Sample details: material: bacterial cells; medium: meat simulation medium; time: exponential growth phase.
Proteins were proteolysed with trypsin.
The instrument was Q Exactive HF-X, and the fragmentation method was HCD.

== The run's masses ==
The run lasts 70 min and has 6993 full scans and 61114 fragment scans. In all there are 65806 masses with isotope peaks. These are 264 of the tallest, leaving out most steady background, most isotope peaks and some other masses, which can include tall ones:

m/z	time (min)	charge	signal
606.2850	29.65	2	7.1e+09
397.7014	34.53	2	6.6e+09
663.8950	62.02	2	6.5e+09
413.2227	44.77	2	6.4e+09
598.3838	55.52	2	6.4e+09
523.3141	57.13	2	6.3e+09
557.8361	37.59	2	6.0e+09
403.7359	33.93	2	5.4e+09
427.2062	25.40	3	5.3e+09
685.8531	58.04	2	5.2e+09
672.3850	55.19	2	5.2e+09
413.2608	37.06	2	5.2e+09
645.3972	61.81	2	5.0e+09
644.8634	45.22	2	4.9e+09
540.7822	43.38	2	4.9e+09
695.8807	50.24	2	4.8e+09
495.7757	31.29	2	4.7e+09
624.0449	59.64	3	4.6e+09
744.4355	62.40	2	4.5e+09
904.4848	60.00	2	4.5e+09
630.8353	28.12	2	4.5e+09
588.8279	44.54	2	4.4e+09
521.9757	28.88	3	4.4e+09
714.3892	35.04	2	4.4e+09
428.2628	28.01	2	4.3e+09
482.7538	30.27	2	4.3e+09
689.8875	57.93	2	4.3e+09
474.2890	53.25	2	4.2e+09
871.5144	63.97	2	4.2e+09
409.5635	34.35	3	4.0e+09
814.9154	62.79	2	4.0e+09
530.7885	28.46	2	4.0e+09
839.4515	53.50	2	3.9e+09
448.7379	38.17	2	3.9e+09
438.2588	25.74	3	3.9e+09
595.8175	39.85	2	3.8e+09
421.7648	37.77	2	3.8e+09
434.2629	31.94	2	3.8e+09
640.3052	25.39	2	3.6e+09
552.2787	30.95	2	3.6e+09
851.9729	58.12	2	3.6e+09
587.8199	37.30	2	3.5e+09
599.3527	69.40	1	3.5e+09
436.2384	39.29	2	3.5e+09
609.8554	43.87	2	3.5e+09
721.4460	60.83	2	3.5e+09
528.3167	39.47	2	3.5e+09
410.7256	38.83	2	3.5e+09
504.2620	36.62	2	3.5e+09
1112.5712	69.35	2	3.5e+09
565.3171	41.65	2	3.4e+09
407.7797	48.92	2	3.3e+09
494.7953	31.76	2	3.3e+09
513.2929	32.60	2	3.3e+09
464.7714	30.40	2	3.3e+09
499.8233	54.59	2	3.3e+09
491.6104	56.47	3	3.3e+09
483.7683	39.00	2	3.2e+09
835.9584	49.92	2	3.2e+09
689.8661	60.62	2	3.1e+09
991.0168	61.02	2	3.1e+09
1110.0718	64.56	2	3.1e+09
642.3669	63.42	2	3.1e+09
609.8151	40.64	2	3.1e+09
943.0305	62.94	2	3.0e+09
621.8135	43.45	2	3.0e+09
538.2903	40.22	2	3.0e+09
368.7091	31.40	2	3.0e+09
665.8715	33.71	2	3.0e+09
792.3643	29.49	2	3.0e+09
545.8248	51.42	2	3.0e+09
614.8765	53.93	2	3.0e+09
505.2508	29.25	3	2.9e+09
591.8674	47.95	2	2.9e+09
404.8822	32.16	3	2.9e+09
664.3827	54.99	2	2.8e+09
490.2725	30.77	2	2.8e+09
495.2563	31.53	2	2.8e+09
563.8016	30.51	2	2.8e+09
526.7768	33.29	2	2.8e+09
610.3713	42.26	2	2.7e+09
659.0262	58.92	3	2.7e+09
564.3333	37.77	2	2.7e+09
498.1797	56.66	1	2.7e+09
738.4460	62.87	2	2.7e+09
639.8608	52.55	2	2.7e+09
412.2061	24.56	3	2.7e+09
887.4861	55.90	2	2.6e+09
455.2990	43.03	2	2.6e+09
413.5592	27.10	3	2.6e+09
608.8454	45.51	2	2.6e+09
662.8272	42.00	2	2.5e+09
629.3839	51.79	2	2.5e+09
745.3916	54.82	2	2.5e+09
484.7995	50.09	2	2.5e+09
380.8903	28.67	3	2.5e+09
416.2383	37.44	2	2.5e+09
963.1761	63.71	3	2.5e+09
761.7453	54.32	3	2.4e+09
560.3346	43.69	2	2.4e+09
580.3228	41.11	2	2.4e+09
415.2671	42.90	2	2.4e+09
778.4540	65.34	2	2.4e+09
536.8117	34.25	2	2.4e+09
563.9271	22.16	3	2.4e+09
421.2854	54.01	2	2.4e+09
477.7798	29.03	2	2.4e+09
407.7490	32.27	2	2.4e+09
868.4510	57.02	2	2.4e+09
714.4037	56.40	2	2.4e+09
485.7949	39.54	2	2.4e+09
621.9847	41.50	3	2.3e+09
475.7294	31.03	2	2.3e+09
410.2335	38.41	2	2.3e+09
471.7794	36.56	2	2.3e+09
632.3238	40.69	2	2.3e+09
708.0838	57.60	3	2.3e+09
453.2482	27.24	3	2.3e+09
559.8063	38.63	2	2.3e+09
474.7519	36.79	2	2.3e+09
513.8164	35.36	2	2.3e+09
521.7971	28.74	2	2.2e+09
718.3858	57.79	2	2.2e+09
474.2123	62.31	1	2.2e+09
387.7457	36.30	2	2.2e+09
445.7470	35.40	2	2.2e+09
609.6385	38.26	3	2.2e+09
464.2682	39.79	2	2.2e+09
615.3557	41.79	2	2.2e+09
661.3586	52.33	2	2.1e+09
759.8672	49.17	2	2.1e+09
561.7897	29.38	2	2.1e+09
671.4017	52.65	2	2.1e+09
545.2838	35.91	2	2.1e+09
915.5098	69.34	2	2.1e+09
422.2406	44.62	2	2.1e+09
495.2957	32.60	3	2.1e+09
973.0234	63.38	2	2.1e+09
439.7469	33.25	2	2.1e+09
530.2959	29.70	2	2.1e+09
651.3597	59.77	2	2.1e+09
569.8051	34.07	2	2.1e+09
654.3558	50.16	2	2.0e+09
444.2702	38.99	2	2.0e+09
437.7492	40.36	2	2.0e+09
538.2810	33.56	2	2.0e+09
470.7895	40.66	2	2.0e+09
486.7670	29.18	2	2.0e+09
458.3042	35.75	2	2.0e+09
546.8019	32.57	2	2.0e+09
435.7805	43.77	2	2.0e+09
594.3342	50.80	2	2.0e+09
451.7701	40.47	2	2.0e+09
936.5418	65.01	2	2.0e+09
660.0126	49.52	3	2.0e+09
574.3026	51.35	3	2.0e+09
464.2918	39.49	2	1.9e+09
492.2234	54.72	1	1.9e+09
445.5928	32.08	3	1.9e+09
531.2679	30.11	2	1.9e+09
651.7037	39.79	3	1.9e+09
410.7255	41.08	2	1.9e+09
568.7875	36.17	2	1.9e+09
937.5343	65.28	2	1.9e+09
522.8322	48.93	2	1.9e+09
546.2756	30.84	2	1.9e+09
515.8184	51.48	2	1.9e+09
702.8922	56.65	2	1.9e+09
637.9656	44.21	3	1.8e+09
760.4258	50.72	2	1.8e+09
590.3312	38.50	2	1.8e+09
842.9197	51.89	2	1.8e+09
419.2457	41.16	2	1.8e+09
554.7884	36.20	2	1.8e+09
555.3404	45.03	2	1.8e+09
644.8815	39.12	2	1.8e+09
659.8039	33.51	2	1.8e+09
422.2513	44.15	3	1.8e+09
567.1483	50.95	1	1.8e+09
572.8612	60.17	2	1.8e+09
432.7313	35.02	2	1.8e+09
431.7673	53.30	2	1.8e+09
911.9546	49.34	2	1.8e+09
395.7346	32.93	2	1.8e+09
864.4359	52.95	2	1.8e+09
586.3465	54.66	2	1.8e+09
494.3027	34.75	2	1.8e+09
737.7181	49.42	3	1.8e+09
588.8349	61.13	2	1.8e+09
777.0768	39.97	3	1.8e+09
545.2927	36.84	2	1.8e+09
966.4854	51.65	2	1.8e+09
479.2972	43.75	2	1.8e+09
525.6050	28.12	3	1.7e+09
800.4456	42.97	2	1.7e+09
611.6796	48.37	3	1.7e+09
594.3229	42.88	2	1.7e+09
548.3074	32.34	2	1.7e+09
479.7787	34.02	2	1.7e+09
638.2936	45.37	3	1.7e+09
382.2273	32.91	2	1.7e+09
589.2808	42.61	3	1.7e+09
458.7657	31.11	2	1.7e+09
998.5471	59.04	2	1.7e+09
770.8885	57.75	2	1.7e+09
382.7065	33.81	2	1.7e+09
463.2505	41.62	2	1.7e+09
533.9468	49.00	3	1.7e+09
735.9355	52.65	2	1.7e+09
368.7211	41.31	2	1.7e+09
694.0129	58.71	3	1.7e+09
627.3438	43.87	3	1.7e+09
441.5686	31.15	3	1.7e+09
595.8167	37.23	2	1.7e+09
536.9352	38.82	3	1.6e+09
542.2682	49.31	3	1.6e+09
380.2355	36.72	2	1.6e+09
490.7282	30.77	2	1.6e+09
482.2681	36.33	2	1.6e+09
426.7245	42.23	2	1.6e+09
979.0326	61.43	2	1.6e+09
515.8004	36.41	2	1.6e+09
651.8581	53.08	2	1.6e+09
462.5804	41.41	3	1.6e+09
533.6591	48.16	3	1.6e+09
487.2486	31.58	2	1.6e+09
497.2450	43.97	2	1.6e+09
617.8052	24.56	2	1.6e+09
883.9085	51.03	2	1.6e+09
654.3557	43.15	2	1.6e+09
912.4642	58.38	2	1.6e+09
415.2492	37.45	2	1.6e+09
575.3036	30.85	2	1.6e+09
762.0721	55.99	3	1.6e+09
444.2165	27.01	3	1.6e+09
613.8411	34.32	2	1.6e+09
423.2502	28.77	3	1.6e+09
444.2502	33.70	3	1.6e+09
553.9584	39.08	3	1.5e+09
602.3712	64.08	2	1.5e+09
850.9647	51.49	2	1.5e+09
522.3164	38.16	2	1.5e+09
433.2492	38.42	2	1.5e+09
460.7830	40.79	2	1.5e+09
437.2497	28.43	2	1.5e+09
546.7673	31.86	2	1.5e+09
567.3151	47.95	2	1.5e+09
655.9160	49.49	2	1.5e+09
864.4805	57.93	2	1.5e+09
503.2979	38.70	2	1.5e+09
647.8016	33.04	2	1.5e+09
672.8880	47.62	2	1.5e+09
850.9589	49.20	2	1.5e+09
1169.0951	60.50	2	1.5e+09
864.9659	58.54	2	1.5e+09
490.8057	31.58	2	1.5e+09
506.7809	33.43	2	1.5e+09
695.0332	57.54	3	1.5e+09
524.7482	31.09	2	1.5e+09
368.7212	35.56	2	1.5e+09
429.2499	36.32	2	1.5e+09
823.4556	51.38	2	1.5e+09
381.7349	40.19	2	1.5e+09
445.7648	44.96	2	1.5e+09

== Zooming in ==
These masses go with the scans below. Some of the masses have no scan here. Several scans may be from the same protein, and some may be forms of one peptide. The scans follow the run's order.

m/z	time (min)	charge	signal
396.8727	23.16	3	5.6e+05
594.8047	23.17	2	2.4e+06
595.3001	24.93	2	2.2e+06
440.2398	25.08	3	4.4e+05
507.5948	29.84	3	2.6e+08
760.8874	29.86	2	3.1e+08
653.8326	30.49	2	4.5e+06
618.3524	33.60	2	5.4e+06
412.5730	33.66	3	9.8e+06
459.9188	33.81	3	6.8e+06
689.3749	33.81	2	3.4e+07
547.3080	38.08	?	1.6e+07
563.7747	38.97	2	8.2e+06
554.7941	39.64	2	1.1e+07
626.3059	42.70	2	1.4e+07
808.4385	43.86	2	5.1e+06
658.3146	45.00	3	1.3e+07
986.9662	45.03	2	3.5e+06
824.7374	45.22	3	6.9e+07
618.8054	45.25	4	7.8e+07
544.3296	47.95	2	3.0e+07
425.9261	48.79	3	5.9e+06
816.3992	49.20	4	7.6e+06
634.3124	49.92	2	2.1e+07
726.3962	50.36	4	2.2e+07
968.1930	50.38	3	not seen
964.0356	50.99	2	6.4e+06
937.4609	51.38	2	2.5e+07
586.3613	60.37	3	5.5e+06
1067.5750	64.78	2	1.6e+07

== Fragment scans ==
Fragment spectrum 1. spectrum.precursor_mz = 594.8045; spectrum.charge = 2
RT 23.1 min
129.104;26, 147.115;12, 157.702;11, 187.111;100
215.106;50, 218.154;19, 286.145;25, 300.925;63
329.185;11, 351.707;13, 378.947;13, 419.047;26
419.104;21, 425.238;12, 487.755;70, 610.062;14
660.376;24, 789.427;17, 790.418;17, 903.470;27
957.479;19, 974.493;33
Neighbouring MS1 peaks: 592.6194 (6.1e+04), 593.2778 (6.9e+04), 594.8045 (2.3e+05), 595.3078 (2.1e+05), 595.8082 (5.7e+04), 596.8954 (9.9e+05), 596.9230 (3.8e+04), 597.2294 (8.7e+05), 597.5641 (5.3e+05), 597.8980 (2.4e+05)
Labelled peaks:
y1 +K 147.115
y2 +A 218.154
y6 660.376
y7 +E 789.427
y8 +N 903.470
y9 +A 974.493
y9++ 487.755
b2 +DV 215.106
b3 +A 286.145
y1-H2O 129.104
y3-NH3 329.185
y9-NH3 957.479
a2 187.111
Putative peptide: DVANEAKDQAK
Posterior probability: 99%
Lower-ranked matches: n/a

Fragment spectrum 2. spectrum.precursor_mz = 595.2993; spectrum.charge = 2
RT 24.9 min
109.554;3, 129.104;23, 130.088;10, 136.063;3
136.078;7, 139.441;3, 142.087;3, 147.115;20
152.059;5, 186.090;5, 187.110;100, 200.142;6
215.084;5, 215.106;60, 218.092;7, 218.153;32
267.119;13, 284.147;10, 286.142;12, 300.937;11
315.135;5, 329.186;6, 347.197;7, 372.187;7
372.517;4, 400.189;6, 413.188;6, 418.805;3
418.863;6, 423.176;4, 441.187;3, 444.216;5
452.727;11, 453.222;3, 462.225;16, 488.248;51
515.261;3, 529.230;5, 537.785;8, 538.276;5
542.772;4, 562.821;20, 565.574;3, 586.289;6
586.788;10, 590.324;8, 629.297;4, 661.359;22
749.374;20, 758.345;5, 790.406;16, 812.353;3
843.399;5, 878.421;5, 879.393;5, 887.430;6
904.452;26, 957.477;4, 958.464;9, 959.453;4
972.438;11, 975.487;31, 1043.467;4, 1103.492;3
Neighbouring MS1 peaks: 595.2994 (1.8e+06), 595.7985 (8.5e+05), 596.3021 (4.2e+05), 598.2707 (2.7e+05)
Relative to scan 1, the neutral mass is about 0.99 Da heavier. Recurring here: scan 1's b2, b3, y1 and y2. Shifted by that mass, divided by the ion's charge: scan 1's y6 to 661.359, y7 to 790.406, y8 to 904.452, y9 to 975.487, y9++ to 488.248.
Labelled peaks:
y1 +K 147.115
y2 +A 218.153
y3 +Q(+0.98) 347.197
y4 +D 462.225
y5 +K 590.324
y6 +A 661.359
y7 +E 790.406
y8 +N 904.452
y8++ 452.727
y9 +A 975.487
y9++ 488.248
y10++ +V 537.785
b2 +DV 215.106
b3 +A 286.142
b4 +N 400.189
b5 +E 529.230
b8 +AKD 843.399
b9 +Q(+0.98) 972.438
b10 +A 1043.467
y1-H2O 129.104
y1-NH3 130.088
y2-H2O 200.142
y3-H2O 329.186
y4-H2O 444.216
y8-NH3 887.430
y9-H2O 957.477
y9-NH3 958.464
a2 187.110
prec-H2O++ 586.289
prec-NH3++ 586.788
AN internal 186.090
ANE internal 315.135
Putative peptide: DVANEAKDQ(+0.98)AK
Posterior probability: 99%
Lower-ranked matches: n/a

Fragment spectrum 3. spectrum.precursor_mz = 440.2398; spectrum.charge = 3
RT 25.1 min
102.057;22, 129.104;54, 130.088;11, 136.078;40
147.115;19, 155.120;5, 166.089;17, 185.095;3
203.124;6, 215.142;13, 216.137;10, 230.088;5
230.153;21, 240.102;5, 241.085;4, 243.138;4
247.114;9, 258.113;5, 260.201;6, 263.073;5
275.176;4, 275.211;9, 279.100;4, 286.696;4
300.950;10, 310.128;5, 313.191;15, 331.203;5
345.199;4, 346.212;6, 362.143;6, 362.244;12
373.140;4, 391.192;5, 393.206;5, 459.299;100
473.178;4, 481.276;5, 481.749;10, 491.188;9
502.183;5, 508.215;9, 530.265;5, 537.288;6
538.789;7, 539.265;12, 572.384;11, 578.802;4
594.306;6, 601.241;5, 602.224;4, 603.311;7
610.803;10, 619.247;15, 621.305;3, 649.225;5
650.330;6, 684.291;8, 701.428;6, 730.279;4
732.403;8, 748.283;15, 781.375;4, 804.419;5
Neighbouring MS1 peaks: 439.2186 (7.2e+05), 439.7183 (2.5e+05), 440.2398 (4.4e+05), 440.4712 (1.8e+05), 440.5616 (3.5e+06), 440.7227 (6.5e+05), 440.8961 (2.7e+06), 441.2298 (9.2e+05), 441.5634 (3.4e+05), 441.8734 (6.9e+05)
Labelled peaks:
y1 +K 147.115
y3 +GA 275.176
y4 +A 346.212
y8 732.403
y10++ +TK 481.276
y11++ +D 538.789
y12++ +E 603.311
b2 +LE 243.138
y1-H2O 129.104
y1-NH3 130.088
y12-H2O++ 594.306
a2 215.142
immonium E 102.057
Putative peptide: LEDTKDTAVAGAK
Posterior probability: 90%
Lower-ranked matches: n/a

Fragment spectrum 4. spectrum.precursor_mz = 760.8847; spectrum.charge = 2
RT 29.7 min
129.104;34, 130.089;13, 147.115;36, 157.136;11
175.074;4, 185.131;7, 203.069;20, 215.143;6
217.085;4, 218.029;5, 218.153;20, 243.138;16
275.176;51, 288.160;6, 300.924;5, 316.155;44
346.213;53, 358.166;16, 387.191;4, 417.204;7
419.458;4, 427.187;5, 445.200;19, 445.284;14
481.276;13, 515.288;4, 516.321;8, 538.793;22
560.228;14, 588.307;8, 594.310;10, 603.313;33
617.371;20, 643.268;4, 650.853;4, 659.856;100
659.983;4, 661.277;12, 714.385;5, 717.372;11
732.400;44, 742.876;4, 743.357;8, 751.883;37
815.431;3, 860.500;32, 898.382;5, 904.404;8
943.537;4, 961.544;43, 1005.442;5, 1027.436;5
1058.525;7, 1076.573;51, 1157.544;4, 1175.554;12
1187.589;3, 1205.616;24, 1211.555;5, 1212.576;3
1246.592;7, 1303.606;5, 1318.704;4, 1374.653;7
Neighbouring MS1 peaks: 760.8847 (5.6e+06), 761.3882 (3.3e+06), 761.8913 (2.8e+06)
Compared with scan 3, this peptide measures about 202.06 Da heavier. The peaks in common include that scan's y1, y3, y4, y8, y10++, y11++ and y12++. Shifted by that mass: scan 3's b2 to 445.200 (b4 here).
Labelled peaks:
y1 +K 147.115
y2 +A 218.153
y3 +G 275.176
y4 +A 346.213
y5 +V 445.284
y6 +A 516.321
y7 +T 617.371
y8 +D 732.400
y9 +K 860.500
y10 +T 961.544
y10++ 481.276
y11 +D 1076.573
y11++ 538.793
y12 +E 1205.616
y12++ 603.313
y13 +L 1318.704
y13++ 659.856
y14++ +D 717.372
b2 +SD 203.069
b3 +L 316.155
b4 +E 445.200
b5 +D 560.228
b6 +T 661.277
b8 +KD 904.404
b11 +TAV 1175.554
b12 +A 1246.592
b14 +GA 1374.653
y1-H2O 129.104
y1-NH3 130.089
y8-H2O 714.385
y10-H2O 943.537
y12-H2O++ 594.310
y13-H2O++ 650.853
b4-H2O 427.187
b6-H2O 643.268
b11-H2O 1157.544
a2 175.074
a3 288.160
a4 417.204
prec-H2O++ 751.883
LE-CO internal 215.143
DT internal 217.085
LE internal 243.138
DLE internal 358.166
DTAV internal 387.191
Putative peptide: SDLEDTKDTAVAGAK
Posterior probability: 99%
Lower-ranked matches: n/a

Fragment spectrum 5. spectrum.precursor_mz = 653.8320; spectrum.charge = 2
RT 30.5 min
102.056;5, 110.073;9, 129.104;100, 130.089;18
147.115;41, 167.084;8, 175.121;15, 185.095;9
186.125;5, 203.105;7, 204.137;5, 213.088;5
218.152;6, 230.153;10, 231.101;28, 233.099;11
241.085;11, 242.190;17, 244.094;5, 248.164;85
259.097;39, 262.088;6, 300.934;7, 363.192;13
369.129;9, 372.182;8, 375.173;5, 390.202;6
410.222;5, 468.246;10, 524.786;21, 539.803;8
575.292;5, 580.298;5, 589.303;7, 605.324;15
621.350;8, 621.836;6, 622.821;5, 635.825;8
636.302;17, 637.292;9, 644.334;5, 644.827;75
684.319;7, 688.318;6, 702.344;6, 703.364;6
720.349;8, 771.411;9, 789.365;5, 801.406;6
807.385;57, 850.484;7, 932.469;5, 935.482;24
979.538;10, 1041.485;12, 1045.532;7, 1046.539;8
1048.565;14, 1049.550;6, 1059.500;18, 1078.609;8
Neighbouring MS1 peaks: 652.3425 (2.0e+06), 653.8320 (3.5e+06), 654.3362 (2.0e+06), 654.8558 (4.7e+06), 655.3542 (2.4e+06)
Labelled peaks:
y1 +K 147.115
y2 +T 248.164
y3 +D 363.192
y5 +LE 605.324
y6 +D 720.349
y7 +S 807.385
y8 +K 935.482
y8++ 468.246
y9 +L 1048.565
y9++ 524.786
y10++ +E 589.303
b2 +EE 259.097
b3 +L 372.182
b6 +KSD 702.344
b9 +LED 1059.500
y1-H2O 129.104
y1-NH3 130.089
y2-H2O 230.153
y7-H2O 789.365
y10-H2O++ 580.298
b2-H2O 241.085
b9-H2O 1041.485
a1 102.056
a2 231.101
prec-H2O++ 644.827
LK internal 242.190
Putative peptide: EELKSDLEDTK
Posterior probability: 99%
Lower-ranked matches: n/a

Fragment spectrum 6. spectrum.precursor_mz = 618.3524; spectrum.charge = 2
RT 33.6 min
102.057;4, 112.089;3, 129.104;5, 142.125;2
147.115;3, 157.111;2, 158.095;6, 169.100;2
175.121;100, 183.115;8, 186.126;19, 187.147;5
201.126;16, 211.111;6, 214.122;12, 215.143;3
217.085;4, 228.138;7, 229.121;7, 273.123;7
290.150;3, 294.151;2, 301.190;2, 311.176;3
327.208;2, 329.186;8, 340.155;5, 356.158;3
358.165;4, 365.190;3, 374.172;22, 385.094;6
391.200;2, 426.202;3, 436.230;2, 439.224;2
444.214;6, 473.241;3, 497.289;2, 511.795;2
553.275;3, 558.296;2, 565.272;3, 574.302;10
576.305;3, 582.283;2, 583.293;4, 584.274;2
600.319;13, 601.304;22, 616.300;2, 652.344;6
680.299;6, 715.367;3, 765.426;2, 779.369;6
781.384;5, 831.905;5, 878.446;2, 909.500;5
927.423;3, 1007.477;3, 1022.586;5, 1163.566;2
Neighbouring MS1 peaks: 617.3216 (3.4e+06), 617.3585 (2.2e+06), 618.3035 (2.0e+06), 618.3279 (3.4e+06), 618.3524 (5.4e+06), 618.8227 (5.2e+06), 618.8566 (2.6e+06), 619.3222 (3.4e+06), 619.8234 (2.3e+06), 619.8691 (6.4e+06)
Labelled peaks:
y1 +K 147.115
y4 +HNV 497.289
y8 909.500
y9 +I 1022.586
y9++ 511.795
b2 +NV 214.122
b3 +I 327.208
y1-H2O 129.104
a2 186.126
Putative peptide: NVINANLHNVK
Posterior probability: 90%
Lower-ranked matches: n/a
Probable co-eluting peptide: VGEDAIVSTM(+15.99)AK (2+), giving y3 365.190, y5 553.275, y6 652.344, y7 765.426

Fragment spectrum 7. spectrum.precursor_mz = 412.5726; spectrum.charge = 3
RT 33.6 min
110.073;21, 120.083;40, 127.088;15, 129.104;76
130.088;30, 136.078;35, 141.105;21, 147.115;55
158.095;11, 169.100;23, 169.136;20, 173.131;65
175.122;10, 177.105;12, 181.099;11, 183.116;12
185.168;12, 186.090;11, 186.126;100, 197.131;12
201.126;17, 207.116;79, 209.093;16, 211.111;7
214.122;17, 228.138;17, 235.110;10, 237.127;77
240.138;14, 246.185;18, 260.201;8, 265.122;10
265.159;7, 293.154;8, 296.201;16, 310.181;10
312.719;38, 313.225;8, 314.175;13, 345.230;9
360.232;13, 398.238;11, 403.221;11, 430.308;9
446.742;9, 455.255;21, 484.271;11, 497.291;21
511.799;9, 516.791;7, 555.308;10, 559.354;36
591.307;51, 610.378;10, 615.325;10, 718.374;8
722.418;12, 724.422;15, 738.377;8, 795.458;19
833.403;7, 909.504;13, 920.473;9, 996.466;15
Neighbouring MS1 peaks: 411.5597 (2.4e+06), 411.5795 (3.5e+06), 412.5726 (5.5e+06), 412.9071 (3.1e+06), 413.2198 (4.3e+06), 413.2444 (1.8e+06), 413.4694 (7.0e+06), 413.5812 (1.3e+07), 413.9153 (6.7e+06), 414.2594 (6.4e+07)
The same neutral mass as scan 6, in a different charge state and at about the same time. Shared peaks include scan 6's b2, y1, y4, y8 and y9++.
Labelled peaks:
y1 +K 147.115
y2 +V 246.185
y3 +N 360.232
y4 +H 497.291
y5 +L 610.378
y6 +N 724.422
y7 +A 795.458
y8 +N 909.504
y8++ 455.255
y9++ +I 511.799
b2 +NV 214.122
y1-H2O 129.104
y1-NH3 130.088
y8-NH3++ 446.742
b3-NH3 310.181
a2 186.126
immonium H 110.073
Putative peptide: NVINANLHNVK
Posterior probability: 99%
Lower-ranked matches: n/a
Probable co-eluting peptide: SIEKPVYDYAAHTR (4+), giving y1 175.122, b2 201.126, y4 484.271, y5 555.308, y6 718.374, y7 833.403, y8 996.466

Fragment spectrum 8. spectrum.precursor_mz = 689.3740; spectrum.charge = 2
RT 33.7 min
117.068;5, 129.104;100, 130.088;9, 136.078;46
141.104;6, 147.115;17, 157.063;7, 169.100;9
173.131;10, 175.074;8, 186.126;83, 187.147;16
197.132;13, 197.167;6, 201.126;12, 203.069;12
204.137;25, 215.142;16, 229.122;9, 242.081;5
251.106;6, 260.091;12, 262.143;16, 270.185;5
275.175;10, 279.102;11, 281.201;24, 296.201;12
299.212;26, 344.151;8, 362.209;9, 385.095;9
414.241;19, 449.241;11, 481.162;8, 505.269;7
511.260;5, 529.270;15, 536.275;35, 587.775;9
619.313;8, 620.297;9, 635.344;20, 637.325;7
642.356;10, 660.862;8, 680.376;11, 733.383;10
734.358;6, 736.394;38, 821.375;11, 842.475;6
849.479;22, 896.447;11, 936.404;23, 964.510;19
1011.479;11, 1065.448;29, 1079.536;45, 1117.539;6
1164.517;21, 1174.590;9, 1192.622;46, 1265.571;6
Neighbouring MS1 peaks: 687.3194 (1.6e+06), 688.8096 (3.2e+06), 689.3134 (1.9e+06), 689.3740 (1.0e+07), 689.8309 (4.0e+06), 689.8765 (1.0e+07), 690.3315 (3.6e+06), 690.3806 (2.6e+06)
Labelled peaks:
y1 +K 147.115
y2 +G 204.137
y3 +A 275.175
y4 +S 362.209
y5 +S 449.241
y6 +S 536.275
y7 +V 635.344
y8 +T 736.394
y9 +L 849.479
y10 +D 964.510
y11 +D 1079.536
y12 +L 1192.622
y13++ +K 660.862
b2 +GK 186.126
b3 +L 299.212
b4 +D 414.241
b5 +D 529.270
b6 +L 642.356
b8 +TV 842.475
y1-H2O 129.104
y1-NH3 130.088
b2-NH3 169.100
b3-H2O 281.201
b5-H2O 511.260
prec-H2O++ 680.376
SS-H2O internal 157.063
TV-CO internal 173.131
SS internal 175.074
TV internal 201.126
LD internal 229.122
LDD internal 344.151
Putative peptide: GKLDDLTVSSSAGK
Posterior probability: 99%
Lower-ranked matches: n/a
Probable co-eluting peptide: ITVEDSDSEVER (2+), giving b2 215.142, y5 619.313, y7 821.375, y8 936.404, y9 1065.448, y10 1164.517, y11 1265.571

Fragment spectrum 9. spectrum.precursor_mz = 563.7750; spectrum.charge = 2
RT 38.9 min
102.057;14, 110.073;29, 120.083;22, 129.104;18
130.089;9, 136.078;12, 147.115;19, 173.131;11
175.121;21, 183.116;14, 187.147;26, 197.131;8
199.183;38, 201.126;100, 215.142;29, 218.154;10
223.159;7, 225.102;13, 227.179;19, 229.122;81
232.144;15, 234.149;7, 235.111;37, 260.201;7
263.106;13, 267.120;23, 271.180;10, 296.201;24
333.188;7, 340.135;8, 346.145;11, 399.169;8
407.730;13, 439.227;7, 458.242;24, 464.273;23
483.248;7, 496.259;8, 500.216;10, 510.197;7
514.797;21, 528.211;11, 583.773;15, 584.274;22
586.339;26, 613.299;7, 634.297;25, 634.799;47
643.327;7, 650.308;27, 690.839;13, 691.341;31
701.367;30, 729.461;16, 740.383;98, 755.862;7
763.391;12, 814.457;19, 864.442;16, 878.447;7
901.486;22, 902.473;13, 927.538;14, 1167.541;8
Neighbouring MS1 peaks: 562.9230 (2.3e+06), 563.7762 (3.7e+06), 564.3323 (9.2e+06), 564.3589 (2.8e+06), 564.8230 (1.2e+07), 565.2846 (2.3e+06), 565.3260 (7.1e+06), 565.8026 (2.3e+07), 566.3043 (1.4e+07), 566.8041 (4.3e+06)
Labelled peaks:
y1 +K 147.115
y2 +A 218.154
y6 650.308
y7 +I 763.391
y8 +T 864.442
b2 +DF 263.106
y1-H2O 129.104
y1-NH3 130.089
y2-NH3 201.126
b3-H2O 346.145
a2 235.111
immonium E 102.057
immonium F 120.083
Putative peptide: DFTISETDAK
Posterior probability: 99%
Lower-ranked matches: n/a

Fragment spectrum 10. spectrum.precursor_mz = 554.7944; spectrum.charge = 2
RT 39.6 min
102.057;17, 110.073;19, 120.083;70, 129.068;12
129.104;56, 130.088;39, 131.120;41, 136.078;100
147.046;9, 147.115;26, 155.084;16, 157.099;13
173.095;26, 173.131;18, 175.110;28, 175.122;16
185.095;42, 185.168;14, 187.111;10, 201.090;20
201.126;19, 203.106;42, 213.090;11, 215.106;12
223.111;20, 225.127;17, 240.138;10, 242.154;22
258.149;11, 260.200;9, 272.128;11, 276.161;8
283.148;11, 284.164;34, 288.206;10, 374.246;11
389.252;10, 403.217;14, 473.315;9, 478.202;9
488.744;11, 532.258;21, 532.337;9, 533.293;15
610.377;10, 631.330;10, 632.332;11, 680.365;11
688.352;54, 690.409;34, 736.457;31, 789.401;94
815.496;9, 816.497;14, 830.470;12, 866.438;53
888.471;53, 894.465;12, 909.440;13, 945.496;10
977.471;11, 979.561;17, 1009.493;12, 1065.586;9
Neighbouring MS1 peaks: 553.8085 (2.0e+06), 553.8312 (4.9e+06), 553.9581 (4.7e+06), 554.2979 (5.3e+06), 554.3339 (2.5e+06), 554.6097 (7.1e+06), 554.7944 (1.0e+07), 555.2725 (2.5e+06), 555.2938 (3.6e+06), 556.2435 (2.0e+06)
Labelled peaks: no assignments
Putative peptide: unidentified

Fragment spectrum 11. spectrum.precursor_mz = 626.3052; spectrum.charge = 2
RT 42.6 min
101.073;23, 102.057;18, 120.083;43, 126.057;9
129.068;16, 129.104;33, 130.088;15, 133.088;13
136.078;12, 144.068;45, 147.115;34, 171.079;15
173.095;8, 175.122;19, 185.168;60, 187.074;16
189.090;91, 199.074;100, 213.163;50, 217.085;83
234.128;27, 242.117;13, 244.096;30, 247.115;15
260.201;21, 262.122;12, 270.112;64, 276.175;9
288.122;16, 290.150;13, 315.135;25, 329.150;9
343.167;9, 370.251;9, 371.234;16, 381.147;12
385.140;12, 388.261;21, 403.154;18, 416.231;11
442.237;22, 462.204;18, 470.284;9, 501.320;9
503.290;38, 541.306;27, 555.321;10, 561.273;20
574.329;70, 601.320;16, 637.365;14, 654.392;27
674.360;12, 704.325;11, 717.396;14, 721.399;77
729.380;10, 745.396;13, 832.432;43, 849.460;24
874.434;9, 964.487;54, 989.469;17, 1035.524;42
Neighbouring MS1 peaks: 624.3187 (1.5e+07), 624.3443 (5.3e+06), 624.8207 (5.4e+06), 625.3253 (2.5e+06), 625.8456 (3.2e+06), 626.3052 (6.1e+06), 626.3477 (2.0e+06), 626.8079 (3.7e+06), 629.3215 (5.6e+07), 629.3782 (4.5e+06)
Labelled peaks:
y1 +K 147.115
y2 +L 260.201
y3 +Q 388.261
y4 +D 503.290
y5 +A 574.329
y6 +F 721.399
y7 +Q 849.460
y8 +N(+0.98) 964.487
y9 +A 1035.524
b2 +DT 217.085
b3 +A 288.122
b4 +N(+0.98) 403.154
y1-H2O 129.104
y1-NH3 130.088
y3-H2O 370.251
y3-NH3 371.234
y7-NH3 832.432
y7-H2O++ 416.231
b2-H2O 199.074
b3-H2O 270.112
b4-H2O 385.140
a2 189.090
TA internal 173.095
AN(+0.98) internal 187.074
N(+0.98)Q internal 244.096
AN(+0.98)Q internal 315.135
AN(+0.98)QF internal 462.204
immonium Q 101.073
immonium F 120.083
Putative peptide: DTAN(+0.98)QFADQLK
Posterior probability: 99%
Lower-ranked matches: n/a

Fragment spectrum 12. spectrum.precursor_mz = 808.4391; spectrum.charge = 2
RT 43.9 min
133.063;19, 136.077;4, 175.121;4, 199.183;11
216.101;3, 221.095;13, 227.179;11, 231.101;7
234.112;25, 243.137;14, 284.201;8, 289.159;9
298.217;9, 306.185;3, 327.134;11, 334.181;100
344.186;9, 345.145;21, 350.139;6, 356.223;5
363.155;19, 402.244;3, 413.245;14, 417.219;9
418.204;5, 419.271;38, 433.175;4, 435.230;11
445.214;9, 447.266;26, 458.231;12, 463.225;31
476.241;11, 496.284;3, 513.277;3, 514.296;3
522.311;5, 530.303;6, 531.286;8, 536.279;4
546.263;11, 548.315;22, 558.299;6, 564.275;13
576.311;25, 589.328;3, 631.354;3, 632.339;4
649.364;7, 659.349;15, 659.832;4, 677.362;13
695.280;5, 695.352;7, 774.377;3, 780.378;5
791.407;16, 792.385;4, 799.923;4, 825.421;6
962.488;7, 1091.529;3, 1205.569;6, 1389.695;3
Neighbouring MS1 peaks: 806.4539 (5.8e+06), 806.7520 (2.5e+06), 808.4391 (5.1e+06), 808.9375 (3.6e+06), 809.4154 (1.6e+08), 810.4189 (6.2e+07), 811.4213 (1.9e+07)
Labelled peaks:
y1 +R 175.121
y4 +AYL 522.311
y7 +STD 825.421
y8 +H 962.488
y9 +E 1091.529
y9++ 546.263
y10 +N 1205.569
y11++ +L 659.832
y12 +A 1389.695
y12++ 695.352
b2 +LI 227.179
b3 +A 298.217
a2 199.183
prec-NH3++ 799.923
immonium Y 136.077
Putative peptide: LIALNEHSTDAYLR
Posterior probability: 90%
Lower-ranked matches: n/a

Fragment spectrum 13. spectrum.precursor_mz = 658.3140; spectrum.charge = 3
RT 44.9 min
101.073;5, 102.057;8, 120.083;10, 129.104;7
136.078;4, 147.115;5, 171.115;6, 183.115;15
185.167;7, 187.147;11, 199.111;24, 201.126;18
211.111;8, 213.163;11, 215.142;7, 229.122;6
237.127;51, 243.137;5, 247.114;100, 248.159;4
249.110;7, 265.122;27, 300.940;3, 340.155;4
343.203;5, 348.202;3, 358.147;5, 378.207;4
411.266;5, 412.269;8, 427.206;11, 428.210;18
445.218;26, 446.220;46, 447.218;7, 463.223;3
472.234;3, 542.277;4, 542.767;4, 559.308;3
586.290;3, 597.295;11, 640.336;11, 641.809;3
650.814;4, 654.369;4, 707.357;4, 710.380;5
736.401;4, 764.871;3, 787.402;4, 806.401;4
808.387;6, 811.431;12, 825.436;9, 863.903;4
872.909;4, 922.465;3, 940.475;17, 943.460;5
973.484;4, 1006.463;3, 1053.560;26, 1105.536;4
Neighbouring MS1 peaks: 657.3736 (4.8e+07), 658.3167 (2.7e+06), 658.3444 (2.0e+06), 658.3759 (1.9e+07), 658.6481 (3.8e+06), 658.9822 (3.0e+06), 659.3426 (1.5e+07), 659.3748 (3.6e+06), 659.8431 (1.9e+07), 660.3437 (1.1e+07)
Labelled peaks:
y1 +K 147.115
y4 +DSN 463.223
y7 +TEL 806.401
y8 +H 943.460
y8++ 472.234
y10++ +DI 586.290
y11++ +E 650.814
y12++ +L 707.357
y13++ +D 764.871
y14++ +S 808.387
y15++ +E 872.909
b2 +EV 229.122
y1-H2O 129.104
y11-H2O++ 641.809
y15-H2O++ 863.903
b2-H2O 211.111
b3-H2O 340.155
a1 102.057
a2 201.126
Putative peptide: EVESDLEDIHTELDSNK
Posterior probability: 90%
Lower-ranked matches: n/a

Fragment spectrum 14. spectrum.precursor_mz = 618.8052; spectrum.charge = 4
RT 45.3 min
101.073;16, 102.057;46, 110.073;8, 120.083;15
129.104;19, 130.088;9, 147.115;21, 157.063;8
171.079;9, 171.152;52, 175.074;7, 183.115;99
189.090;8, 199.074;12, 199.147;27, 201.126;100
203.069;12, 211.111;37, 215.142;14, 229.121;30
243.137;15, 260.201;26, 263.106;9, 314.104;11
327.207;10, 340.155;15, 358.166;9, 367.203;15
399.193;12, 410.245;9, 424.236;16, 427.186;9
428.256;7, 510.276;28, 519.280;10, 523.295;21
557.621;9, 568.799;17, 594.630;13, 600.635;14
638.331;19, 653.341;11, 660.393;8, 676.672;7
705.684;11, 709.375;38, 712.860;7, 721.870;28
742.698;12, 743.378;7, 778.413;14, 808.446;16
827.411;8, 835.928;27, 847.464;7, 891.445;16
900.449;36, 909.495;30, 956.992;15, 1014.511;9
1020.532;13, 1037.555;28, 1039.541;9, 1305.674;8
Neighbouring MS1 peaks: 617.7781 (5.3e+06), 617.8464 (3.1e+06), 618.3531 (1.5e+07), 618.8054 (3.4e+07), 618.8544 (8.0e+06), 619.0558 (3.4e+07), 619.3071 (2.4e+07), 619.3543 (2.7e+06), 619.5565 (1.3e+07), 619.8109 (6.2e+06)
Compared with scan 13, the neutral mass is about 499.27 Da heavier. Shared peaks include that scan's b2 and y1. Moved by the same mass, divided by the ion's charge: that scan's y7 to 1305.674 (y11 here), y8++ to 721.870 (y12++ here), y10++ to 835.928 (y14++ here), y11++ to 900.449 (y15++ here), y12++ to 956.992 (y16++ here).
Labelled peaks:
y1 +K 147.115
y2 +L 260.201
y7 847.464
y7++ 424.236
y11 1305.674
y11++ 653.341
y12++ +H 721.870
y13++ +I 778.413
y13+++ 519.280
y14++ +D 835.928
y14+++ 557.621
y15++ +E 900.449
y15+++ 600.635
y16++ +L 956.992
y16+++ 638.331
y17++ +D 1014.511
y17+++ 676.672
y18+++ +S 705.684
b2 +EV 229.121
b3 +E 358.166
y1-H2O 129.104
y1-NH3 130.088
y12-H2O++ 712.860
y14-NH3++ 827.411
y15-H2O++ 891.445
b2-H2O 211.111
b3-H2O 340.155
b4-H2O 427.186
a1 102.057
a2 201.126
SD-CO internal 175.074
SD internal 203.069
LE-CO internal 215.142
LE internal 243.137
immonium H 110.073
Putative peptide: EVESDLEDIHTELDSNKEELK
Posterior probability: 99%
Lower-ranked matches: n/a

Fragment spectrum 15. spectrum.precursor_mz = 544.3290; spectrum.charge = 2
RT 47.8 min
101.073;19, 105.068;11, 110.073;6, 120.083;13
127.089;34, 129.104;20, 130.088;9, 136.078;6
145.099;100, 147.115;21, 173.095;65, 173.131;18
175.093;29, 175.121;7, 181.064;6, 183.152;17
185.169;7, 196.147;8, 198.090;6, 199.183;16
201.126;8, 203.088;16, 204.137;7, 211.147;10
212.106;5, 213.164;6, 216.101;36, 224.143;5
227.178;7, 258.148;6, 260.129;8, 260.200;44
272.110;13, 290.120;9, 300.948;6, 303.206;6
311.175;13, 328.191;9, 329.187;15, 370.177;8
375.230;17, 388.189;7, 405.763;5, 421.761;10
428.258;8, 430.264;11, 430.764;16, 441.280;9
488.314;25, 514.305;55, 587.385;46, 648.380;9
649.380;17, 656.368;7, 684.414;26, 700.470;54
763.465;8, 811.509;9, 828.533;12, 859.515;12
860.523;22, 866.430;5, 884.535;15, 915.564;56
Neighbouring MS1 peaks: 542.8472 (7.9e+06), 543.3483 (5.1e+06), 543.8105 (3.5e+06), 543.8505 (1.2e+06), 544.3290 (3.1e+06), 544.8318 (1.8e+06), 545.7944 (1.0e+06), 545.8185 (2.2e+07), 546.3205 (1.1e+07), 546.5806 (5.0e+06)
Labelled peaks:
y1 +K 147.115
y2 +L 260.200
y3 +D 375.230
y4 +L 488.314
y5 +V 587.385
y6 +I 700.470
y7 +Q 828.533
y8 +S 915.564
b2 +TA 173.095
b3 +S 260.129
b4 +Q 388.189
y1-H2O 129.104
y1-NH3 130.088
y7-NH3 811.509
y7-H2O++ 405.763
b4-H2O 370.177
a2 145.099
IV-CO internal 185.169
SQ-H2O internal 198.090
IV internal 213.164
SQ internal 216.101
SQI-H2O internal 311.175
VLD internal 328.191
SQI internal 329.187
SQIV internal 428.258
IVLD internal 441.280
immonium Q 101.073
Putative peptide: TASQIVLDLK
Posterior probability: 99%
Lower-ranked matches: n/a
Probable co-eluting peptide: AMSIGIPNVGK (2+), giving b2 203.088, y2 204.137, b3 290.120, y3 303.206, y5 514.305, y7 684.414, y9 884.535

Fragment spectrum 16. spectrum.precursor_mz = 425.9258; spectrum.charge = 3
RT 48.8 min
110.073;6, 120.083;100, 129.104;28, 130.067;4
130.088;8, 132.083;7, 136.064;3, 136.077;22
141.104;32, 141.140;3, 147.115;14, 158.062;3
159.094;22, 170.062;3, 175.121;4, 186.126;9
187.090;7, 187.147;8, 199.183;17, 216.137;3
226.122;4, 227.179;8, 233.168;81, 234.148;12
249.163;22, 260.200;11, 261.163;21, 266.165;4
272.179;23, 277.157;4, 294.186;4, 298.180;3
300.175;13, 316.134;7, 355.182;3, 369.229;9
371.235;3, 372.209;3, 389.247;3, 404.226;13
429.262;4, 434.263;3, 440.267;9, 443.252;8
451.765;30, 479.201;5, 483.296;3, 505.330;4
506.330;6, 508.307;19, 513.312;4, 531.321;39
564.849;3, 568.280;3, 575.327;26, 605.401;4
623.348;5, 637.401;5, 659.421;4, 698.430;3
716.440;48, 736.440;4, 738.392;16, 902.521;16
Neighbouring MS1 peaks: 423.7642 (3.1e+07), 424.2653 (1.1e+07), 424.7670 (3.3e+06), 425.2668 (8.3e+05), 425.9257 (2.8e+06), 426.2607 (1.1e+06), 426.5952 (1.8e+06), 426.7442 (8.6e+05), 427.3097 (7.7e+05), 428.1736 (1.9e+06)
Labelled peaks:
y1 +K 147.115
y2 +S 234.148
y4 +SI 434.263
y5 +P 531.321
y5++ 266.165
y6 +K 659.421
y7 +G 716.440
y8 +W 902.521
y8++ 451.765
y9++ +L 508.307
y10++ +I 564.849
b2 +FI 261.163
y1-H2O 129.104
y1-NH3 130.088
y2-H2O 216.137
y5-H2O 513.312
y7-H2O 698.430
y8-NH3++ 443.252
a2 233.168
GK internal 186.126
IL-CO internal 199.183
IL internal 227.179
LW-CO internal 272.179
PSI internal 298.180
LW internal 300.175
WGK internal 372.209
immonium F 120.083
immonium W 159.094
Putative peptide: FILWGKPSISK
Posterior probability: 99%
Lower-ranked matches: n/a

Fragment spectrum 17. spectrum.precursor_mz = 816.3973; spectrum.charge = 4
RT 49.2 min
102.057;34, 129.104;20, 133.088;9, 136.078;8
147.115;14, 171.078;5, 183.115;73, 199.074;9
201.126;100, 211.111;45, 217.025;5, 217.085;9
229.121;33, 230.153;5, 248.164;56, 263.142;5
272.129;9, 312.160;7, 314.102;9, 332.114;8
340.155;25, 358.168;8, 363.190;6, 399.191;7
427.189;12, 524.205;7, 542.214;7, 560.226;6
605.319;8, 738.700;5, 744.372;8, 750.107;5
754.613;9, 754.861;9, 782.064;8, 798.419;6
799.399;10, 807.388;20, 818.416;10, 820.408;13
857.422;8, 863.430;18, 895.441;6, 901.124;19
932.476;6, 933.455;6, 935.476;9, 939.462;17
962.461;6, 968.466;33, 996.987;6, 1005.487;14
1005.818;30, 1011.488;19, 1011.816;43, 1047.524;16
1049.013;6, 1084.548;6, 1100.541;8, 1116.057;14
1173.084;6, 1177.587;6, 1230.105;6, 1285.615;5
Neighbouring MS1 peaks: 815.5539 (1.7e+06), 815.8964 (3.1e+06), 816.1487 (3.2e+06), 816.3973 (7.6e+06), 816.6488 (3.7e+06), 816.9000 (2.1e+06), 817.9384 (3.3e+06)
Labelled peaks:
y1 +K 147.115
y2 +T 248.164
y3 +D 363.190
y5 +LE 605.319
y7 +SD 807.388
y8 +K 935.476
y14++ 818.416
y16++ +LD 932.476
y17++ +E 996.987
y18++ +T 1047.524
y19++ +H 1116.057
y19+++ 744.372
y20+++ +I 782.064
y21++ +D 1230.105
y21+++ 820.408
y22+++ +E 863.430
y23+++ +L 901.124
y24+++ +D 939.462
y25+++ +S 968.466
y26+++ +E 1011.488
b2 +EV 229.121
b3 +E 358.168
b5 +SD 560.226
y1-H2O 129.104
y2-H2O 230.153
y22-H2O++ 1285.615
b2-H2O 211.111
b3-H2O 340.155
b4-H2O 427.189
b5-H2O 542.214
a1 102.057
a2 201.126
ES-H2O internal 199.074
ES internal 217.085
ESD-H2O internal 314.102
ESD internal 332.114
y26+++ iso1 1011.816
Putative peptide: EVESDLEDIHTELDSNKEELKSDLEDTK isolated at M+2
Posterior probability: 99%
Lower-ranked matches: n/a

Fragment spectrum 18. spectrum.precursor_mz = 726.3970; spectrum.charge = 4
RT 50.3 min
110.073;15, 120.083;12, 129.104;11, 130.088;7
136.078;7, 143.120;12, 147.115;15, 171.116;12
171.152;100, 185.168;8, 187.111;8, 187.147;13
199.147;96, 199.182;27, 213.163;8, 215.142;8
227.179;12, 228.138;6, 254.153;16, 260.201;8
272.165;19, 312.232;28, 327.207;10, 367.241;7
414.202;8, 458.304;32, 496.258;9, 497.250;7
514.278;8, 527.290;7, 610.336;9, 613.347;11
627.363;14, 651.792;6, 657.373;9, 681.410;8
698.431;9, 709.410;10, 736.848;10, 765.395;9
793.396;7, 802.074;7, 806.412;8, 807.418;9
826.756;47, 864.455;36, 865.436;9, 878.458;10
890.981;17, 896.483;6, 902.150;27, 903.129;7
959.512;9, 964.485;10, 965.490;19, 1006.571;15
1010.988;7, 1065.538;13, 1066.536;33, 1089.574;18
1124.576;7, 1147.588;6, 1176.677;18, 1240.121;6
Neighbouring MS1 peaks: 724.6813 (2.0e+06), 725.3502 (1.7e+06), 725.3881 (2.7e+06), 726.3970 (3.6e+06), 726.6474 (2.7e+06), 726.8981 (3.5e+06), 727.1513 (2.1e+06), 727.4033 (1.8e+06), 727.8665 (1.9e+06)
Labelled peaks:
y1 +K 147.115
y2 +I 260.201
y4 +PT 458.304
y9 1006.571
y11 +GL 1176.677
y12++ +H 657.373
y17++ 890.981
y18++ +H 959.512
y20++ +PY 1089.574
y23+++ +GQD 826.756
y24+++ +L 864.455
y25+++ +I 902.150
b2 +VV 199.147
b3 +I 312.232
y1-H2O 129.104
y1-NH3 130.088
a2 171.152
VI-CO internal 185.168
SV internal 187.111
TI-CO internal 187.147
IL-CO internal 199.182
VI internal 213.163
TI internal 215.142
IL internal 227.179
VQ internal 228.138
LGQD internal 414.202
immonium H 110.073
immonium F 120.083
immonium Y 136.078
Putative peptide: VVILGQDPYHGPNQAHGLSFSVQPTIK
Posterior probability: 90%
Lower-ranked matches: n/a
Probable co-eluting peptide: GITITSAATTAEWK (2+), giving b2 171.116, b3 272.165, y7 806.412, y9 964.485, y10 1065.538

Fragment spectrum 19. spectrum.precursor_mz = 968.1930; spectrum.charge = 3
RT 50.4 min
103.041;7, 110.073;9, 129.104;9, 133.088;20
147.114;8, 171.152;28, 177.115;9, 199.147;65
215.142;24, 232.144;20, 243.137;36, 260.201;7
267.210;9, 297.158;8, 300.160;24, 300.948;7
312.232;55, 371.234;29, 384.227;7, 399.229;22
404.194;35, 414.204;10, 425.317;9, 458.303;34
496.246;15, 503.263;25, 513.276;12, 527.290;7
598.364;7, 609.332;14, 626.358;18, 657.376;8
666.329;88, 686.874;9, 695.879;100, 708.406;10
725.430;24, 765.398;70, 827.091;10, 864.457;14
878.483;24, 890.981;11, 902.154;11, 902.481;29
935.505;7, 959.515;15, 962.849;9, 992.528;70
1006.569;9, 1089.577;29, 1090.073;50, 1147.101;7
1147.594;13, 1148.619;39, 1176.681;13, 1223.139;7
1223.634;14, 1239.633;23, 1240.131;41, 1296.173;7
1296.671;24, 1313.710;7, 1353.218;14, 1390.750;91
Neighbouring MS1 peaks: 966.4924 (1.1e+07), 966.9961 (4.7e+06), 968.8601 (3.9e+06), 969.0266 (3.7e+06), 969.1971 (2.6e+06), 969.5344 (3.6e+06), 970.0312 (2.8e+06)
Same neutral mass as scan 18, at another charge and at about the same time. Shared peaks include that scan's y2, y4, y9, y11, y12++, y17++, y18++ and y20++.
Labelled peaks:
y1 +K 147.114
y2 +I 260.201
y4 +PT 458.303
y9 1006.569
y11 +GL 1176.681
y12++ +H 657.376
y17++ 890.981
y18++ +H 959.515
y20++ +PY 1089.577
y21++ +D 1147.101
y23++ +GQ 1239.633
y24++ +L 1296.173
b2 +VV 199.147
b3 +I 312.232
b4 +L 425.317
b7 +GQD 725.430
b13 1390.750
b13++ 695.879
b19++ 992.528
b23++ 1223.139
y1-H2O 129.104
b7-NH3 708.406
b13-H2O++ 686.874
a2 171.152
LGQD internal 414.204
immonium H 110.073
y20++ iso1 1090.073
y21++ iso1 1147.594
b23++ iso1 1223.634
y23++ iso1 1240.131
Putative peptide: VVILGQDPYHGPNQAHGLSFSVQPTIK
Posterior probability: 90%
Lower-ranked matches: n/a

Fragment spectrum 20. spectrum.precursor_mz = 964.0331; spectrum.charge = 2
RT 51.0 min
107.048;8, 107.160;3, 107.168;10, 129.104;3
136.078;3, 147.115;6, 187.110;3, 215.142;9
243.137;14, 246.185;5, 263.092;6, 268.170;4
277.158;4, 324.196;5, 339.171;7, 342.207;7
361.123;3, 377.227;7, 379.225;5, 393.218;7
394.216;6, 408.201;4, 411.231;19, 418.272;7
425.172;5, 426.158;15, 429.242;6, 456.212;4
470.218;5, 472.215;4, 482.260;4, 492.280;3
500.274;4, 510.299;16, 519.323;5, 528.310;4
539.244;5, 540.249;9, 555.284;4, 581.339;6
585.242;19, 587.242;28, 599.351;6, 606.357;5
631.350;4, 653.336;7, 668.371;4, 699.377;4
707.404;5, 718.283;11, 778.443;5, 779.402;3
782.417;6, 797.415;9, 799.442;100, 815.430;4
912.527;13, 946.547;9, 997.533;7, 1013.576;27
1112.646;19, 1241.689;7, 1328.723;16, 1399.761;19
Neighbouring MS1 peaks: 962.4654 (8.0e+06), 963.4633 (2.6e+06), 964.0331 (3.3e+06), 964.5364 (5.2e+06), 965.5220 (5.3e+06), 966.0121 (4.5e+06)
Labelled peaks:
y1 +K 147.115
y5 631.350
y7 +PA 799.442
y8 +I 912.527
y9 +T 1013.576
y10 +V 1112.646
y11 +E 1241.689
y12 +S 1328.723
y13 +A 1399.761
b2 +EI 243.137
b3 +V 342.207
b4 +S 429.242
b5 +V 528.310
b6 +A 599.351
b8 +SE 815.430
y1-H2O 129.104
y4-NH3 500.274
y7-NH3 782.417
b3-H2O 324.196
b4-H2O 411.231
b5-H2O 510.299
b6-H2O 581.339
b7-H2O 668.371
b8-H2O 797.415
b10-H2O 997.533
a2 215.142
VS internal 187.110
PANQE internal 540.249
PANQEI internal 653.336
Putative peptide: EIVSVASEVTIPANQEIK
Posterior probability: 99%
Lower-ranked matches: n/a

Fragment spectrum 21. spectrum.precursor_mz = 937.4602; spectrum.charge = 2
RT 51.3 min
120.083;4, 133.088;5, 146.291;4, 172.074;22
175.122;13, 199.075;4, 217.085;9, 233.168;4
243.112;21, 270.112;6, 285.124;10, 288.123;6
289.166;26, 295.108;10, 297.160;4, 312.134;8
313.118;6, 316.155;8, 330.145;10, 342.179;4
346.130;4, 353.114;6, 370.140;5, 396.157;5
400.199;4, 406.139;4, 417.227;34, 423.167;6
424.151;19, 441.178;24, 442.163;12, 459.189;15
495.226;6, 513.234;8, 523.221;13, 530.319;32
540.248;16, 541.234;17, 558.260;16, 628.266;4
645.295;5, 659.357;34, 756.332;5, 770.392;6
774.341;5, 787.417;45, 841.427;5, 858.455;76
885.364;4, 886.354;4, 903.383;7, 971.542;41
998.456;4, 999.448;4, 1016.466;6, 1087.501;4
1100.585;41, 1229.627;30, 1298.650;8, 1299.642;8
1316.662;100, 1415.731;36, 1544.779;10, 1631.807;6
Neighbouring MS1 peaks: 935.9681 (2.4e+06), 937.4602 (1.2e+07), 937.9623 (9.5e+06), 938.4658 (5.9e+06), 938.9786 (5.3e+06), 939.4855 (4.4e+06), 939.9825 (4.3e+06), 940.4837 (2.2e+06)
Labelled peaks:
y1 +R 175.122
y2 +N 289.166
y3 +Q 417.227
y5 +EL 659.357
y6 +Q 787.417
y7 +A 858.455
y8 +L 971.542
y9 +E 1100.585
y10 +E 1229.627
y11 +S 1316.662
y12 +V 1415.731
y13 +E 1544.779
y14 +S 1631.807
b2 +GN 172.074
b3 +A 243.112
b4 +S 330.145
b5 +E 459.189
b6 +V 558.260
b7 +S 645.295
b8 +E 774.341
b9 +E 903.383
b10 +L 1016.466
b11 +A 1087.501
y3-NH3 400.199
y6-NH3 770.392
y7-NH3 841.427
y11-H2O 1298.650
y11-NH3 1299.642
b4-H2O 312.134
b4-NH3 313.118
b5-H2O 441.178
b5-NH3 442.163
b6-H2O 540.248
b6-NH3 541.234
b7-NH3 628.266
b8-H2O 756.332
b9-H2O 885.364
b9-NH3 886.354
b10-H2O 998.456
b10-NH3 999.448
SE-H2O internal 199.075
SE internal 217.085
ASE-H2O internal 270.112
ASE internal 288.123
SEV internal 316.155
SEE internal 346.130
Putative peptide: GNASEVSEELAQELQNR
Posterior probability: 99%
Lower-ranked matches: n/a

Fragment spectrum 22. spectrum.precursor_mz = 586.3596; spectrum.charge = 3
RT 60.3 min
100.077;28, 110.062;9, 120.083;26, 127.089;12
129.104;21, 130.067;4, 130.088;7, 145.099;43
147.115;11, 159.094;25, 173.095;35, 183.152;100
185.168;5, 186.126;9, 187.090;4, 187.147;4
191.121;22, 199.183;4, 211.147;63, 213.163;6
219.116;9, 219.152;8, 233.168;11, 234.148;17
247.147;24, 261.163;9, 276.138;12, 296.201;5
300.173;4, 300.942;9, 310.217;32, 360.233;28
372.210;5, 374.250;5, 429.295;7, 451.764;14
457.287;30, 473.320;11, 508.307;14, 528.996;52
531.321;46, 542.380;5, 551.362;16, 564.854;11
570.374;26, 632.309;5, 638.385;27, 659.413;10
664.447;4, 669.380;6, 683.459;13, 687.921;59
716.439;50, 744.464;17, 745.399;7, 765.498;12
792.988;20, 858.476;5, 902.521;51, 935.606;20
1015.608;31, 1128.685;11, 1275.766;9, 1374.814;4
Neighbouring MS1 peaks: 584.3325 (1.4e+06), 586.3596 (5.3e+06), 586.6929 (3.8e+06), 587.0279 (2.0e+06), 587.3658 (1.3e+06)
Relative to scan 16, the neutral mass is about 481.30 Da heavier. Recurring here: that scan's y2, y5, y6, y7, y8, y8++, y9++ and y10++.
Labelled peaks:
y1 +K 147.115
y2 +S 234.148
y5 +PSI 531.321
y6 +K 659.413
y7 +G 716.439
y8 +W 902.521
y8++ 451.764
y9 +L 1015.608
y9++ 508.307
y10 +I 1128.685
y10++ 564.854
y11 +F 1275.766
y11++ 638.385
y12++ +V 687.921
y13++ +I 744.464
y14++ +P 792.988
y14+++ 528.996
b2 +AT 173.095
y1-H2O 129.104
y1-NH3 130.088
a2 145.099
PI-CO internal 183.152
IV-CO internal 185.168
GK internal 186.126
PI internal 211.147
IV internal 213.163
VF-CO internal 219.152
FI-CO internal 233.168
VF internal 247.147
FI internal 261.163
LW internal 300.173
PIV internal 310.217
IVF internal 360.233
WGK internal 372.210
FIL internal 374.250
PIVF internal 457.287
IVFI internal 473.320
PIVFI internal 570.374
PIVFIL internal 683.459
immonium F 120.083
immonium W 159.094
Putative peptide: ATPIVFILWGKPSISK
Posterior probability: 99%
Lower-ranked matches: n/a

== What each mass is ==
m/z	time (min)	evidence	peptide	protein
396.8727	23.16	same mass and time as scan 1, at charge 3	DVANEAKDQAK	General stress protein (A0A5F0MDC3)
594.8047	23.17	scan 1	DVANEAKDQAK	General stress protein (A0A5F0MDC3)
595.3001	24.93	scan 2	DVANEAKDQ(+0.98)AK	General stress protein (A0A5F0MDC3)
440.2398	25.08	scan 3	LEDTKDTAVAGAK	General stress protein (A0A5F0MDC3)
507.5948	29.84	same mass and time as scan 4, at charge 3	SDLEDTKDTAVAGAK	General stress protein (A0A5F0MDC3)
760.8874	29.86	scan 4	SDLEDTKDTAVAGAK	General stress protein (A0A5F0MDC3)
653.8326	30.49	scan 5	EELKSDLEDTK	General stress protein (A0A5F0MDC3)
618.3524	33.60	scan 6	NVINANLHNVK	DUF916 and DUF3324 domain-containing protein (A0AAW8R9Y3)
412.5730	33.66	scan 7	NVINANLHNVK	DUF916 and DUF3324 domain-containing protein (A0AAW8R9Y3)
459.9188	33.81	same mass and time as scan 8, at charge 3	GKLDDLTVSSSAGK	ruvA
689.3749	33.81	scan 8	GKLDDLTVSSSAGK	ruvA
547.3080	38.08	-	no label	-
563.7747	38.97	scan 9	DFTISETDAK	DUF916 and DUF3324 domain-containing protein (A0AAW8R9Y3)
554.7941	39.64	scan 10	no label	-
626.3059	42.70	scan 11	DTAN(+0.98)QFADQLK	General stress protein (A0A5F0MDC3)
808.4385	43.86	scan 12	LIALNEHSTDAYLR	ruvA
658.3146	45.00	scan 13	EVESDLEDIHTELDSNK	General stress protein (A0A5F0MDC3)
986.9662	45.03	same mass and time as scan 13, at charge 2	EVESDLEDIHTELDSNK	General stress protein (A0A5F0MDC3)
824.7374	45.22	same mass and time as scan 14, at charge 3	EVESDLEDIHTELDSNKEELK	General stress protein (A0A5F0MDC3)
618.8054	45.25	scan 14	EVESDLEDIHTELDSNKEELK	General stress protein (A0A5F0MDC3)
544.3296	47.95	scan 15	TASQIVLDLK	ruvA
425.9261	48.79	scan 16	FILWGKPSISK	ung
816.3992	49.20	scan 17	EVESDLEDIHTELDSNKEELKSDLEDTK isolated at M+2	General stress protein (A0A5F0MDC3)
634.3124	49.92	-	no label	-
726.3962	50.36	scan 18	VVILGQDPYHGPNQAHGLSFSVQPTIK	ung
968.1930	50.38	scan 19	VVILGQDPYHGPNQAHGLSFSVQPTIK	ung
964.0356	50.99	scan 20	EIVSVASEVTIPANQEIK	DUF916 and DUF3324 domain-containing protein (A0AAW8R9Y3)
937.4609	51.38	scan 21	GNASEVSEELAQELQNR	SPFH domain-containing protein (A0AAW8R9D5)
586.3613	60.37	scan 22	ATPIVFILWGKPSISK	ung
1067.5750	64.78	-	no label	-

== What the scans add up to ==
- Scans 1, 2, 3, 4, 5, 11, 13, 14 and 17: 8 peptides of General stress protein (CKN69_12840, A0A5F0MDC3). These scans cover residues 79-89, 94-129 and 159-169 of its 184 residues.
- Scans 6, 7, 9 and 20: 3 peptides of DUF916 and DUF3324 domain-containing protein (MX635_01355, A0AAW8R9Y3). These scans cover residues 112-129, 209-219 and 291-300 of its 372 residues.
- Scans 8, 12 and 15: 3 peptides of Holliday junction branch migration complex subunit RuvA (ruvA, A0A2R8A208). These scans cover residues 119-142 and 182-195 of its 204 residues.
- Scans 16, 18, 19 and 22: 3 peptides of Uracil-DNA glycosylase (ung, A0AAW8R5V3). These scans cover residues 59-85 and 156-171 of its 226 residues.